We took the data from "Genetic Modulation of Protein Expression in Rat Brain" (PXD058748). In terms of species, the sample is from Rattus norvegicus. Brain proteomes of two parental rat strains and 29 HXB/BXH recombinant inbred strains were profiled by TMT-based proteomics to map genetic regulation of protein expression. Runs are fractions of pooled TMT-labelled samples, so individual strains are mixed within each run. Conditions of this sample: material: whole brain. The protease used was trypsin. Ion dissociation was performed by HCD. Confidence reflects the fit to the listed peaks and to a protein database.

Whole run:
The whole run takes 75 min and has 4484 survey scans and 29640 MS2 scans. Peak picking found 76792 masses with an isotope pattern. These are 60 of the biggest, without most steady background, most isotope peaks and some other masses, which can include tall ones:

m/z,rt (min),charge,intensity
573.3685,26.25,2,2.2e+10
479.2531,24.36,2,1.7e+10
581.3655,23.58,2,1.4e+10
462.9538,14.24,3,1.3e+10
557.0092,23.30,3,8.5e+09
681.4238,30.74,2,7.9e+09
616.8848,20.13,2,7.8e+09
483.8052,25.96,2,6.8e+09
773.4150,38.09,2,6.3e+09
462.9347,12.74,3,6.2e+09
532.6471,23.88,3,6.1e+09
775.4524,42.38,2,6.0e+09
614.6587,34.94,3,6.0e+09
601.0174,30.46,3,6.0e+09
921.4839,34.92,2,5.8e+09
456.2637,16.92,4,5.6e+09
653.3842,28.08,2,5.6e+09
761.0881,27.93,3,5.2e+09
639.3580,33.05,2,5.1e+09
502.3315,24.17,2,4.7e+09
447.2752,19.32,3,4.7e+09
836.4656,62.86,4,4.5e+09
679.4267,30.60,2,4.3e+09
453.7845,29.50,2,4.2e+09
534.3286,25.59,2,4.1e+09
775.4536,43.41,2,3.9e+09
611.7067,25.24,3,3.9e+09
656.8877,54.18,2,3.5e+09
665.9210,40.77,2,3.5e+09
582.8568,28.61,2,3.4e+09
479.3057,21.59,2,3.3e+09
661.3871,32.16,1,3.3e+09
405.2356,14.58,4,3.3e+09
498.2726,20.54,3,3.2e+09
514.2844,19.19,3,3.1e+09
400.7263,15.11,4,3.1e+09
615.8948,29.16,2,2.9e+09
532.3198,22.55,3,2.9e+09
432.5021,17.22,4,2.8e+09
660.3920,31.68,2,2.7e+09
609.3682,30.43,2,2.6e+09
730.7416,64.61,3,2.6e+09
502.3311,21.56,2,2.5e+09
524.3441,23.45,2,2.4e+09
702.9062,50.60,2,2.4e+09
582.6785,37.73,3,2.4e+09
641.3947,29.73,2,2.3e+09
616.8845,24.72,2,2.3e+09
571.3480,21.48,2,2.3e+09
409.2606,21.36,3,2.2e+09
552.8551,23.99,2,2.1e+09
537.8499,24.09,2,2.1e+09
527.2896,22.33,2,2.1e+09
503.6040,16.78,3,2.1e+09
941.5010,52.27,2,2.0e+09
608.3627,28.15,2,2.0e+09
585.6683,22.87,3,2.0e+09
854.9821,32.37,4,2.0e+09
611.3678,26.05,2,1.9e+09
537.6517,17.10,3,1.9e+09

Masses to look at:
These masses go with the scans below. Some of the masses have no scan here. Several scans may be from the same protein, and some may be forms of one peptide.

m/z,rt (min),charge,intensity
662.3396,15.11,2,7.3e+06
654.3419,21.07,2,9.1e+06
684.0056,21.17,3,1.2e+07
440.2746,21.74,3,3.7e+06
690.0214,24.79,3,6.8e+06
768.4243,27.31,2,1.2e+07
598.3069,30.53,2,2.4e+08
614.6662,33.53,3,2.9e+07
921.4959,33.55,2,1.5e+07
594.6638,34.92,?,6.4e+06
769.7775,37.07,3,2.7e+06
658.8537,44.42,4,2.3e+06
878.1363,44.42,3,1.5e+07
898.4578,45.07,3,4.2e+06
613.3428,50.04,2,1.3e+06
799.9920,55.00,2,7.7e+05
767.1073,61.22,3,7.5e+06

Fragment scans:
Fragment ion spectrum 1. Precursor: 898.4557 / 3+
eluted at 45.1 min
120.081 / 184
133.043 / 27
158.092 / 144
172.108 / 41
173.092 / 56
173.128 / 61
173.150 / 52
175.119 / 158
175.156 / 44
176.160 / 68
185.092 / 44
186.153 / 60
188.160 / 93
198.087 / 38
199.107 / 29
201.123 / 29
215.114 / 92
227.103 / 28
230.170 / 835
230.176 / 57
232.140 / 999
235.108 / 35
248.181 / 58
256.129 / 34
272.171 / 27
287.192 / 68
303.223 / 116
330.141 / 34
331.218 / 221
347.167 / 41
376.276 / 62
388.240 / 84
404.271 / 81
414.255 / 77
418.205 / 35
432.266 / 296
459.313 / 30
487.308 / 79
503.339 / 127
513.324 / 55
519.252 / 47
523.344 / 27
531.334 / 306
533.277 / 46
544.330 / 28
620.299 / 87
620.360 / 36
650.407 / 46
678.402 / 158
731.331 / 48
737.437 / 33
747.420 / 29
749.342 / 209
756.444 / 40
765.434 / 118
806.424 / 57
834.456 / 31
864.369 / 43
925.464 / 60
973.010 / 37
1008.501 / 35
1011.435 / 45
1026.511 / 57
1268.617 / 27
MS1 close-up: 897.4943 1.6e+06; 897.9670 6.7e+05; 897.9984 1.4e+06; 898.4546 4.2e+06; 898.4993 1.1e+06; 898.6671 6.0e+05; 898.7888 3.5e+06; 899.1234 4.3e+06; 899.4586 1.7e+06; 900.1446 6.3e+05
Peak labels:
120.081  imm(F)
133.043  imm(C(cam))
158.092  y1-NH3
173.092  int(TA)
173.128  int(TV-CO)
175.119  y1
201.123  int(TV)
215.114  y2-NH3
230.170  cleaved tag
232.140  y2
235.108  int(FS)
303.223  a1
330.141  y3-NH3
331.218  b1
347.167  y3
404.271  a2
414.255  b2-H2O
418.205  y4
432.266  b2
459.313  int(EK(tmt)-CO)
487.308  int(EK(tmt))
503.339  a3
513.324  b3-H2O
519.252  y5
531.334  b3
544.330  int(GEK(tmt))
620.299  y6
620.360  int(K(tmt)FD)
650.407  a4
678.402  b4
731.331  y7-H2O
737.437  a5
747.420  b5-H2O
749.342  y7
765.434  b5
864.369  y8
925.464  b6
973.010  b13^2
1008.501  b7-H2O
1011.435  y9
1026.511  b7
Ranking: {"(tmt)-TTVFSC(cam)TLGEK(tmt)FDETTADGR": "99%"}
Protein: Fatty acid-binding protein 5 (Fabp5, P55053)

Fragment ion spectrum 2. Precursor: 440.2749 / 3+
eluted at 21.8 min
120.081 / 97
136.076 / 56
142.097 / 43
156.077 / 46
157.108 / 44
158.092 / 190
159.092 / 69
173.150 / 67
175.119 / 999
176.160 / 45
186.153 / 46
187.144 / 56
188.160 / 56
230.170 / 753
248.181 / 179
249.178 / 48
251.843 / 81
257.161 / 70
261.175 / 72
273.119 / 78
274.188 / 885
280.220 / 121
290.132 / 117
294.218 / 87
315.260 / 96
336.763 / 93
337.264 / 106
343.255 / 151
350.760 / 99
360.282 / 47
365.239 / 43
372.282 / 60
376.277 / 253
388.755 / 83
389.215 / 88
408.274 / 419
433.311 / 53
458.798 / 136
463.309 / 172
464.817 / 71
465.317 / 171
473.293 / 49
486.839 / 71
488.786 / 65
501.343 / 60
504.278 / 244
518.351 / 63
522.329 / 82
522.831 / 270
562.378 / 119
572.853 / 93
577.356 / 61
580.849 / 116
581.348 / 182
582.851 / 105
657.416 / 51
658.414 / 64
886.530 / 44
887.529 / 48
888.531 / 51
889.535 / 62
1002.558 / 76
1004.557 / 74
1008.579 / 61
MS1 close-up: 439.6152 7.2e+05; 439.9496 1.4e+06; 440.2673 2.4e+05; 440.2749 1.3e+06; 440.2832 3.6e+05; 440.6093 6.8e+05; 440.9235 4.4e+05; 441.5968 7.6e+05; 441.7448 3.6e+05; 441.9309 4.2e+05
Peak labels:
157.108  y1-H2O
158.092  y1-NH3
175.119  y1
230.170  cleaved tag
273.119  y2-NH3
315.260  a1
343.255  b1
350.760  b2^2
408.274  b3^2
458.798  b4^2
488.786  y6^2
504.278  y4
572.853  b6^2
Ranking: {"(tmt)-LK(tmt)DTLDR": "95%"}
Protein: Phosphodiesterase (Pde8a, Q76KC6)

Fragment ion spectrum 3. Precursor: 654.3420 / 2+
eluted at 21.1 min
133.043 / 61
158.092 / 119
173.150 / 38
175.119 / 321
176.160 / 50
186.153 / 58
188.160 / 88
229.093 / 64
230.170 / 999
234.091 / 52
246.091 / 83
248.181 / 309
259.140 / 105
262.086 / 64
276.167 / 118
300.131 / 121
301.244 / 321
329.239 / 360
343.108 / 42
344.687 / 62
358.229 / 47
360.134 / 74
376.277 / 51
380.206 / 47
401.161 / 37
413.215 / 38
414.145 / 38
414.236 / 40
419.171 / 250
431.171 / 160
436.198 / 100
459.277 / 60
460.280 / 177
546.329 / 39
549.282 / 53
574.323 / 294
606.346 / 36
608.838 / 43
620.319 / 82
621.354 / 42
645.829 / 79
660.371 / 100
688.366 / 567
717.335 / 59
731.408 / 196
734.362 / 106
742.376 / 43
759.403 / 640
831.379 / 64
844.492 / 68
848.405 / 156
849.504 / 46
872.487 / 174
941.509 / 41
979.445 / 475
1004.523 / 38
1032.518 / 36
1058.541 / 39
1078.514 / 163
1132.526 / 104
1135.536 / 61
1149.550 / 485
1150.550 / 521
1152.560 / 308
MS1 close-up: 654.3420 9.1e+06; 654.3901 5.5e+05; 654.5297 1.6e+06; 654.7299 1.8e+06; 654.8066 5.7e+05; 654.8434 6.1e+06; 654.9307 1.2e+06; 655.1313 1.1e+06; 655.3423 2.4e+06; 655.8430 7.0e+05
Peak labels:
133.043  imm(C(cam))
158.092  y1-NH3
175.119  y1
229.093  int(NN)
230.170  cleaved tag
234.091  int(C(cam)T-CO)
246.091  int(MN)
259.140  y2-NH3
262.086  int(C(cam)T)
276.167  y2
300.131  int(NNA)
301.244  a1
329.239  b1
360.134  int(MNN)
413.215  int(NNAI)
419.171  y3-NH3
431.171  int(MNNA)
436.198  y3
460.280  b2
546.329  a3
549.282  y4
574.323  b3
620.319  y5
645.829  precursor-NH3^2
660.371  a4
688.366  b4
717.335  y6-NH3
731.408  a5
734.362  y6
742.376  b5-NH3
759.403  b5
831.379  y7-NH3
844.492  a6
848.405  y7
872.487  b6
979.445  y8
1004.523  a7
1032.518  b7
Ranking: {"(tmt)-VMNNAIC(cam)TR": "99%"}
Protein: Fatty acid-binding protein 5 (Fabp5, P55053)

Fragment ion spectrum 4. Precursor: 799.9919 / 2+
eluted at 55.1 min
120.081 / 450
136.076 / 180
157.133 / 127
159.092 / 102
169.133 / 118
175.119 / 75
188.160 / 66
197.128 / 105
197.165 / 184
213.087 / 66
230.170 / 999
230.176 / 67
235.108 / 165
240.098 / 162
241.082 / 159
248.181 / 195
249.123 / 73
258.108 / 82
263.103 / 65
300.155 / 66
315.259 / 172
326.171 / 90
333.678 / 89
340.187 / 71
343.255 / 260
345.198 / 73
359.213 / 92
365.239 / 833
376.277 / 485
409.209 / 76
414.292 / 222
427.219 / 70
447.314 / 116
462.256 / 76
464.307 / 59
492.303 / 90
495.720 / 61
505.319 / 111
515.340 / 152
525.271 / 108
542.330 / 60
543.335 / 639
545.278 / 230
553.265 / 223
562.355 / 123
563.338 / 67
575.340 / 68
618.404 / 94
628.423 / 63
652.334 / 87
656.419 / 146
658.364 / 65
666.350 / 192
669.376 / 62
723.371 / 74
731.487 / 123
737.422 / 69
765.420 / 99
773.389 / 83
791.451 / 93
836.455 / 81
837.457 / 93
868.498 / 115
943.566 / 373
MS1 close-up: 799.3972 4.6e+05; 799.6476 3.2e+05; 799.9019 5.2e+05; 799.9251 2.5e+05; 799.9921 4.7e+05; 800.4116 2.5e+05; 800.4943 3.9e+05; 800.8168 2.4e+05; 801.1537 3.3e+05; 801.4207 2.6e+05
Peak labels:
230.170  cleaved tag
315.259  a1
326.171  int(IPD)
340.187  int(EIP)
343.255  b1
376.277  y1
414.292  b2
505.319  y2
515.340  a3
543.335  b3
618.404  y3
628.423  a4
656.419  b4
731.487  y4
868.498  b6
943.566  y6
Ranking: {"(tmt)-LAEIPDLLEK(tmt)": "99%"}
Protein: Receptor tyrosine-protein kinase erbB-3 (Erbb3, Q62799)

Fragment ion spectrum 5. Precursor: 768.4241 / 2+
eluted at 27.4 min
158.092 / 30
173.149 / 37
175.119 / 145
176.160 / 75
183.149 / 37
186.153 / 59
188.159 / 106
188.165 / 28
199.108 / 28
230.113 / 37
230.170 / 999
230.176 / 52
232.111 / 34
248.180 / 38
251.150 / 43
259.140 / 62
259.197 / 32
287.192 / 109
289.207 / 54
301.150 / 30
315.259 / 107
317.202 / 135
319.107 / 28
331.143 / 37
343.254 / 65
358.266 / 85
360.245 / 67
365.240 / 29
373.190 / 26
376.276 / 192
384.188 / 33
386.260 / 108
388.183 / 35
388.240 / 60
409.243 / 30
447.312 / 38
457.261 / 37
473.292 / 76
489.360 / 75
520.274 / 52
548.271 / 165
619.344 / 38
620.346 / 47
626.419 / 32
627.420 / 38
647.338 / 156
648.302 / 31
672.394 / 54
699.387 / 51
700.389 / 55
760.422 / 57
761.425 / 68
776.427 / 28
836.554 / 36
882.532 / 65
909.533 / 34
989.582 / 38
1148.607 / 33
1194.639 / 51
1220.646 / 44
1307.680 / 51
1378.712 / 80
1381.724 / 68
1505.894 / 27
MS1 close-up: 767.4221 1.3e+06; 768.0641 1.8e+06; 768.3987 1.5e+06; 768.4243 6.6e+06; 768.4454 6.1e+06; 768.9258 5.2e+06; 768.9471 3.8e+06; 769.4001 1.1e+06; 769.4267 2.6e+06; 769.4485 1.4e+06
Peak labels:
158.092  y1-NH3
175.119  y1
230.170  cleaved tag
259.140  y2-NH3
289.207  a1
301.150  int(TQA)
317.202  b1
331.143  int(AC(cam)V)
360.245  a2
373.190  int(C(cam)VL)
388.183  int(STQA)
388.240  b2
520.274  a3
548.271  b3
619.344  a4
647.338  b4
760.422  b5
776.427  y7
1148.607  y10
Ranking: {"(tmt)-SAC(cam)VLSTQAITR": "99%"}
Protein: Disco-interacting protein 2 homolog A (Dip2a, F1LZ43)

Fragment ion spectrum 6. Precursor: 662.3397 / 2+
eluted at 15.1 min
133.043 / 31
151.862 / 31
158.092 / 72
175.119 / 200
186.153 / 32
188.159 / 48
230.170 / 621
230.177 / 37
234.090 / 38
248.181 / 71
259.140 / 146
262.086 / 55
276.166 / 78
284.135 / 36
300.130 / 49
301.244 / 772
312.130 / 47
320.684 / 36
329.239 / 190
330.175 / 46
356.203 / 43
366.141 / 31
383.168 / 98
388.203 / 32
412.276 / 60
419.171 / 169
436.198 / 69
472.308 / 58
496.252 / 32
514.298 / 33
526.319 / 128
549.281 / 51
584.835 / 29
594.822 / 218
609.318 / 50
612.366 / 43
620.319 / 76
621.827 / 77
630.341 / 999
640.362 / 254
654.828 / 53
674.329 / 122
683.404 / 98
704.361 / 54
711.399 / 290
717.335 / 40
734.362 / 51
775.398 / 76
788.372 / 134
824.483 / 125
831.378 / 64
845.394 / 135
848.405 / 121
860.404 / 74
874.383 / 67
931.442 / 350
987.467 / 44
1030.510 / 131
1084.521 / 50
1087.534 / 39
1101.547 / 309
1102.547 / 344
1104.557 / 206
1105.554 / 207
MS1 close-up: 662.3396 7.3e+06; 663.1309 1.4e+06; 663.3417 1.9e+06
Relative to scan 3, this peptide measures about 16.00 Da heavier. Recurring here: that scan's b1, y1, y2, y3, y4, y5, y6 and y7. Shifted by that mass: that scan's b4 to 704.361, b5 to 775.398.
Peak labels:
133.043  imm(C(cam))
158.092  y1-NH3
175.119  y1
230.170  cleaved tag
259.140  y2-NH3
276.166  y2
300.130  int(NNA)
301.244  a1
329.239  b1
412.276  b2-CH4SO
419.171  y3-NH3
436.198  y3
526.319  b3-CH4SO
549.281  y4
620.319  y5
630.341  precursor-CH4SO^2
640.362  b4-CH4SO
704.361  b4
711.399  b5-CH4SO
717.335  y6-NH3
734.362  y6
775.398  b5
824.483  b6-CH4SO
831.378  y7-NH3
848.405  y7
931.442  y8-CH4SO
1030.510  b7-H2O
Ranking: {"(tmt)-VM(ox)NNAIC(cam)TR": "99%"}
Protein: Fatty acid-binding protein 5 (Fabp5, P55053)

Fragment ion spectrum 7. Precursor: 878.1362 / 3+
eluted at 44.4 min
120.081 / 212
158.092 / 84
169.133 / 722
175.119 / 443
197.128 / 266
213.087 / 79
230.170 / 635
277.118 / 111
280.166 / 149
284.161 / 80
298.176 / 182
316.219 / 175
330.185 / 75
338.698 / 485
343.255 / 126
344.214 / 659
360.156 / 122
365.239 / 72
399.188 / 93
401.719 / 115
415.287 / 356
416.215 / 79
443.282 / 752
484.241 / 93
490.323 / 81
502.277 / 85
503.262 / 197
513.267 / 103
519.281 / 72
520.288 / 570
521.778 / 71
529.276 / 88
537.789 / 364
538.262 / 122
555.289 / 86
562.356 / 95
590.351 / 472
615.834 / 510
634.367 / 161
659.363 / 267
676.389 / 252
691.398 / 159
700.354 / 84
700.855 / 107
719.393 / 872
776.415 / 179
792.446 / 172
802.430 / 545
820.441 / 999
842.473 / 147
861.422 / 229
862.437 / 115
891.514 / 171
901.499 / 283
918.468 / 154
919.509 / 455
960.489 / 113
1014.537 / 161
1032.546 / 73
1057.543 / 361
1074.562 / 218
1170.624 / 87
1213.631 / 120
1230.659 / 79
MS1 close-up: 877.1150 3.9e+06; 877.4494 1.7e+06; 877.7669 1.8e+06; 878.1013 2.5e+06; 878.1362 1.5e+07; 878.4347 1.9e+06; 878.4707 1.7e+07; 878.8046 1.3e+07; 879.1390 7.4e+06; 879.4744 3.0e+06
Peak labels:
120.081  imm(F)
158.092  y1-NH3
169.133  int(VP-CO)
175.119  y1
197.128  int(VP)
230.170  cleaved tag
277.118  int(FE)
280.166  int(TVP-H2O)
284.161  int(PVS)
298.176  int(TVP)
316.219  a1
330.185  y5-NH3^2
338.698  y5^2
344.214  b1
399.188  int(PVSD)
415.287  a2
443.282  b2
484.241  int(PVTAD)
502.277  y4-H2O
503.262  y4-NH3
520.288  y4
529.276  y9-NH3^2
537.789  y9^2
555.289  int(PVSDR)
562.356  a3
590.351  b3
615.834  y11^2
659.363  y5-NH3
676.389  y5
691.398  a4
700.354  y13-NH3^2
700.855  y13-NH3^2+i
719.393  b4
792.446  a5
802.430  b5-H2O
820.441  b5
861.422  y7-NH3
891.514  a6
901.499  b6-H2O
919.509  b6
960.489  y8-NH3
1057.543  y9-NH3
1074.562  y9
1213.631  y11-NH3
1230.659  y11
Ranking: {"(tmt)-NVFETVPVTADGVPVSDRPFTR": "99%"}
Protein: Disco-interacting protein 2 homolog A (Dip2a, F1LZ43)

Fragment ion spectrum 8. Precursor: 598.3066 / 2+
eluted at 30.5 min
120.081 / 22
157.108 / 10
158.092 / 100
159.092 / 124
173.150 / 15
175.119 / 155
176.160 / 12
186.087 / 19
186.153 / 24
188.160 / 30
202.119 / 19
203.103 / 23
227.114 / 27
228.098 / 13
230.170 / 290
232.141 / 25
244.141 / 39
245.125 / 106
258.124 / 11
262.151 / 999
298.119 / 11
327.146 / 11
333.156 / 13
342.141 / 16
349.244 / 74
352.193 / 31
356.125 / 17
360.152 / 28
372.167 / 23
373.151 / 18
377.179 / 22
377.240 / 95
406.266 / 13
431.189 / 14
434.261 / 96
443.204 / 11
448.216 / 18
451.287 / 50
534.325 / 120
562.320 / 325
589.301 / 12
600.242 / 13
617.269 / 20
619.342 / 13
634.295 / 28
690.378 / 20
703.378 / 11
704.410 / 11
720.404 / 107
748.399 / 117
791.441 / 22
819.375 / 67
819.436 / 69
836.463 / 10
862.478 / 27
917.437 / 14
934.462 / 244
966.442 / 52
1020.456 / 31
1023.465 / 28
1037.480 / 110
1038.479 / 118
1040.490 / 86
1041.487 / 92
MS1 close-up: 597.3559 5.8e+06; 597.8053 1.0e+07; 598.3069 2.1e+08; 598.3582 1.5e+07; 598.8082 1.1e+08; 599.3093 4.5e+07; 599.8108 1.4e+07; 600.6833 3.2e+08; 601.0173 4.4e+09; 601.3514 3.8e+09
Peak labels:
120.081  imm(F)
157.108  y1-H2O
158.092  y1-NH3
159.092  imm(W)
175.119  y1
186.087  int(GQ)
230.170  cleaved tag
244.141  y2-H2O
245.125  y2-NH3
258.124  int(WA)
262.151  y2
349.244  a1
360.152  y3-NH3
372.167  int(GQW)
373.151  int(WAD)
377.179  y3
377.240  b1
406.266  a2
431.189  y4-NH3
434.261  b2
443.204  int(GQWA)
448.216  y4
534.325  a3
562.320  b3
589.301  precursor-H2O^2
617.269  y5-NH3
634.295  y5
720.404  a4
748.399  b4
791.441  a5
819.375  y7
819.436  b5
917.437  b6-NH3
934.462  b6
Ranking: {"(tmt)-FGQWADSR": "99%"}
Protein: Homer protein homolog 1 (Homer1, Q9Z214) (or a close relative)

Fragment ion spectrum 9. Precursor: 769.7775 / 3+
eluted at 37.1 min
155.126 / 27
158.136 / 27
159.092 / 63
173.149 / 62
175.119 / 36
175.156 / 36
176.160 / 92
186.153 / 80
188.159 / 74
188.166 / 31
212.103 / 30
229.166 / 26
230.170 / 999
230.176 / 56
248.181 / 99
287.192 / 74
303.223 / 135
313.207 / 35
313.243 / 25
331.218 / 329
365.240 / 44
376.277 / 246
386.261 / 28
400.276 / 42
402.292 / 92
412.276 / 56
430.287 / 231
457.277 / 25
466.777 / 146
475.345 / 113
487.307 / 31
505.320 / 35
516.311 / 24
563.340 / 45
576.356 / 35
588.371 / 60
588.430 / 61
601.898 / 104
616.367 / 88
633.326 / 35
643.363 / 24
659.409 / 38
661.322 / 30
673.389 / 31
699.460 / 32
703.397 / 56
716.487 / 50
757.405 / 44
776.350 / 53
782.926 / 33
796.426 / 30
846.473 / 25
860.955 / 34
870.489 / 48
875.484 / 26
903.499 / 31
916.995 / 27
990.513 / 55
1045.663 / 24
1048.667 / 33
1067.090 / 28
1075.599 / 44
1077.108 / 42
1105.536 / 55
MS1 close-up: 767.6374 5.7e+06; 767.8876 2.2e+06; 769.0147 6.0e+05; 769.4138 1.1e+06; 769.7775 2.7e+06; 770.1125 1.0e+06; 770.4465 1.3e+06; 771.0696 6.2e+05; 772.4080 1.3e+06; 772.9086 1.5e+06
Peak labels:
159.092  imm(W)
230.170  cleaved tag
303.223  a1
331.218  b1
376.277  y1
402.292  a2
412.276  b2-H2O
430.287  b2
475.345  y2
487.307  int(K(tmt)E)
588.371  a3
588.430  y3
601.898  y6^2
616.367  b3
659.409  y7^2
699.460  y4-NH3
703.397  b4
716.487  y4
796.426  b10^2
875.484  b6
916.995  b12^2
990.513  b7
1105.536  b8
Ranking: {"(tmt)-TVWSTADDK(tmt)EQLVK(tmt)": "99%"}
Protein: Kunitz-type protease inhibitor 2 (Spint2, G3V8S0)

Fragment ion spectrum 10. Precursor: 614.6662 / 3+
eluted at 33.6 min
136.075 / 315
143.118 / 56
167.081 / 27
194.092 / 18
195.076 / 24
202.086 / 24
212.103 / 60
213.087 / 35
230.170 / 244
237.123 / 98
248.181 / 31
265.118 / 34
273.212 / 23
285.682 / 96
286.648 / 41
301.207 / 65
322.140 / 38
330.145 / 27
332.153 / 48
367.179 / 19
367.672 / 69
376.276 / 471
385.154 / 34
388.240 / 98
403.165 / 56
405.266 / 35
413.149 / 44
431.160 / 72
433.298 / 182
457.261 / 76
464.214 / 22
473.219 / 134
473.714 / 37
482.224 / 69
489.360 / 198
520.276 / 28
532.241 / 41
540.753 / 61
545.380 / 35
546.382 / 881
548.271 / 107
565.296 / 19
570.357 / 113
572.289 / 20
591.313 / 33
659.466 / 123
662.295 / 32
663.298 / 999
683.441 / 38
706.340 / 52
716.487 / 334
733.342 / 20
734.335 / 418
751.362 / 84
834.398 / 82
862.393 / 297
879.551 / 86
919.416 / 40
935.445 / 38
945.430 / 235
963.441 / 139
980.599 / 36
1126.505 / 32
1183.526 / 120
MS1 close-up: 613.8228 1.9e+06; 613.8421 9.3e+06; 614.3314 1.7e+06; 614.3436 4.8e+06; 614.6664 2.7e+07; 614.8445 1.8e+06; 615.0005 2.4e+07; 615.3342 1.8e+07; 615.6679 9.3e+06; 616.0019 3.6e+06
Peak labels:
136.075  imm(Y)
230.170  cleaved tag
237.123  int(TY-CO)
265.118  int(TY)
273.212  a1
301.207  b1
322.140  int(TYG)
376.276  y1
388.240  b2
464.214  int(AQTY)
489.360  y2
520.276  a3
546.382  y3
548.271  b3
659.466  y4
663.298  b4
706.340  a5
716.487  y5
734.335  b5
834.398  a6
862.393  b6
879.551  y6
935.445  a7
945.430  b7-H2O
963.441  b7
980.599  y7
1126.505  b8
1183.526  b9
Ranking: {"(tmt)-ASC(cam)DAQTYGIGLK(tmt)": "99%"}
Protein: Electron transfer flavoprotein-ubiquinone oxidoreductase, mitochondrial (Etfdh, Q6UPE1)

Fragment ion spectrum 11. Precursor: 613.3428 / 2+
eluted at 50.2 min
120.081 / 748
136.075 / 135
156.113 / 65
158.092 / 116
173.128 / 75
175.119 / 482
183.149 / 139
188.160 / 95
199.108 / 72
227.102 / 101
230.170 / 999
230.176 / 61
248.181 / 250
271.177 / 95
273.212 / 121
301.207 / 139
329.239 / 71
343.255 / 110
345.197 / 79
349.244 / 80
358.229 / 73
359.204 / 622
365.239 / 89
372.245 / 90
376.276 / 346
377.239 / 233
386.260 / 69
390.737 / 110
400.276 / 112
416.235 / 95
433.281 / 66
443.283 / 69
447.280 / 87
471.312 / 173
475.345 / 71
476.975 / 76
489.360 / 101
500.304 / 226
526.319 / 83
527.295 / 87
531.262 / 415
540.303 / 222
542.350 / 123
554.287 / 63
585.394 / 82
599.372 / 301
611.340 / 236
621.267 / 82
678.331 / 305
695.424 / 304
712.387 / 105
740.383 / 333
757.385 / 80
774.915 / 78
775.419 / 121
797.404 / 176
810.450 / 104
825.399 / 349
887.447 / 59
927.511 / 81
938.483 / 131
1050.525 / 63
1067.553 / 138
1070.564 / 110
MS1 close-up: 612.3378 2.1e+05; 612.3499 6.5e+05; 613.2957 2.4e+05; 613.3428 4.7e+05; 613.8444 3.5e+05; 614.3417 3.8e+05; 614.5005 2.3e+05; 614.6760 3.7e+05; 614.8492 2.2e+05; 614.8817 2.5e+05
Peak labels:
120.081  imm(F)
158.092  y1-NH3
175.119  y1
230.170  cleaved tag
271.177  y2-NH3
273.212  a1
301.207  b1
416.235  b2
531.262  b3
678.331  b4
695.424  y5
797.404  a5
810.450  y6
825.399  b5
938.483  b6
Ranking: {"(tmt)-ADDFFLLR": "99%"}
Protein: SEC14-like lipid binding 4 (Sec14l4, D3ZUU8)

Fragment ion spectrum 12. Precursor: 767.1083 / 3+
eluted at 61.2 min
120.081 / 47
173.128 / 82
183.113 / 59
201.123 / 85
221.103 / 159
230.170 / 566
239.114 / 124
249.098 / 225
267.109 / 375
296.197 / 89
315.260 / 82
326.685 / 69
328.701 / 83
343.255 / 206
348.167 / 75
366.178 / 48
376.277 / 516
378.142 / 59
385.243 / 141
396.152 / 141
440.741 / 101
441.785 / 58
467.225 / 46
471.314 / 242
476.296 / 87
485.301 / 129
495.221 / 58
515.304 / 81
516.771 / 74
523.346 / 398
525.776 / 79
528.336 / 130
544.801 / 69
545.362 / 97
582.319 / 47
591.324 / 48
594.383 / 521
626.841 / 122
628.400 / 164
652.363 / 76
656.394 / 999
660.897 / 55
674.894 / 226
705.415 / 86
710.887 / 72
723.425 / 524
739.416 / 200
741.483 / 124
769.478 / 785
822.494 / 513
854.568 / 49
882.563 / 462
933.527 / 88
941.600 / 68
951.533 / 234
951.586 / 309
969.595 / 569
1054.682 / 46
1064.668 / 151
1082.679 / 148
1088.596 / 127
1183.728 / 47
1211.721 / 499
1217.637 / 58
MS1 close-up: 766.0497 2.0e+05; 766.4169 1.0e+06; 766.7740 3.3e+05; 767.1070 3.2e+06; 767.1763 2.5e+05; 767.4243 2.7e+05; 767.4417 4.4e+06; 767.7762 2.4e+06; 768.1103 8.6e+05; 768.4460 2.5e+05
Peak labels:
120.081  imm(F)
173.128  int(LS-CO)
183.113  int(LS-H2O)
201.123  int(LS)
230.170  cleaved tag
239.114  int(EH-CO)
249.098  int(EH-H2O)
267.109  int(EH)
315.260  a1
343.255  b1
348.167  int(HEV-H2O)
366.178  int(HEV)
376.277  y1
378.142  int(EHE-H2O)
396.152  int(EHE)
467.225  int(SIEH)
471.314  b2
495.221  int(EHEV)
523.346  y2
528.336  b3
544.801  y7^2
594.383  y3
628.400  a4
656.394  b4
674.894  b10^2
705.415  y4-H2O
723.425  y4
739.416  b11^2
741.483  a5
769.478  b5
822.494  y5
854.568  a6
882.563  b6
933.527  y6-H2O
941.600  a7
951.533  y6
951.586  b7-H2O
969.595  b7
1054.682  a8
1064.668  b8-H2O
1082.679  b8
1088.596  y7
1183.728  a9
1211.721  b9
1217.637  y8
Ranking: {"(tmt)-LQGQLLSIEHEVEAFK(tmt)": "99%"}
Protein: Dynamin-3 (Dnm3, Q08877)

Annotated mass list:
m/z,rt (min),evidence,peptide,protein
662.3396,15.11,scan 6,(tmt)-VM(ox)NNAIC(cam)TR,Fabp5
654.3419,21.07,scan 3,(tmt)-VMNNAIC(cam)TR,Fabp5
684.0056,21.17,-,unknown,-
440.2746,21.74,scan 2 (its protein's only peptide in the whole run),(tmt)-LK(tmt)DTLDR,Pde8a (rests on one peptide)
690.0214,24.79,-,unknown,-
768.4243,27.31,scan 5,(tmt)-SAC(cam)VLSTQAITR,Dip2a
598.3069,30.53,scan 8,(tmt)-FGQWADSR,Homer1 (or a close relative)
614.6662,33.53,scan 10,(tmt)-ASC(cam)DAQTYGIGLK(tmt),Etfdh
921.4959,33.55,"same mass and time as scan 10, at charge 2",(tmt)-ASC(cam)DAQTYGIGLK(tmt),Etfdh
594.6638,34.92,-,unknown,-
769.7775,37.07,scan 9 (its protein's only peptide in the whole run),(tmt)-TVWSTADDK(tmt)EQLVK(tmt),Spint2 (rests on one peptide)
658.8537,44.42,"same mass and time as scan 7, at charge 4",(tmt)-NVFETVPVTADGVPVSDRPFTR,Dip2a
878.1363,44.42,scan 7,(tmt)-NVFETVPVTADGVPVSDRPFTR,Dip2a
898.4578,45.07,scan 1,(tmt)-TTVFSC(cam)TLGEK(tmt)FDETTADGR,Fabp5
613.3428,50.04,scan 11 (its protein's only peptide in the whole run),(tmt)-ADDFFLLR,Sec14l4 (rests on one peptide)
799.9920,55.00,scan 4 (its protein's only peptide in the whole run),(tmt)-LAEIPDLLEK(tmt),Erbb3 (rests on one peptide)
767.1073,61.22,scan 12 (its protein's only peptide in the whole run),(tmt)-LQGQLLSIEHEVEAFK(tmt),Dnm3 (rests on one peptide)

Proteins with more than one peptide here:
- Scans 1, 3 and 6: 2 peptides of Fatty acid-binding protein 5 (Fabp5, P55053). These scans cover residues 62-81 and 121-129 of its 135 residues.
- Scans 5 and 7: 2 peptides of Disco-interacting protein 2 homolog A (Dip2a, F1LZ43). These scans cover residues 758-779 and 1086-1097 of its 1571 residues.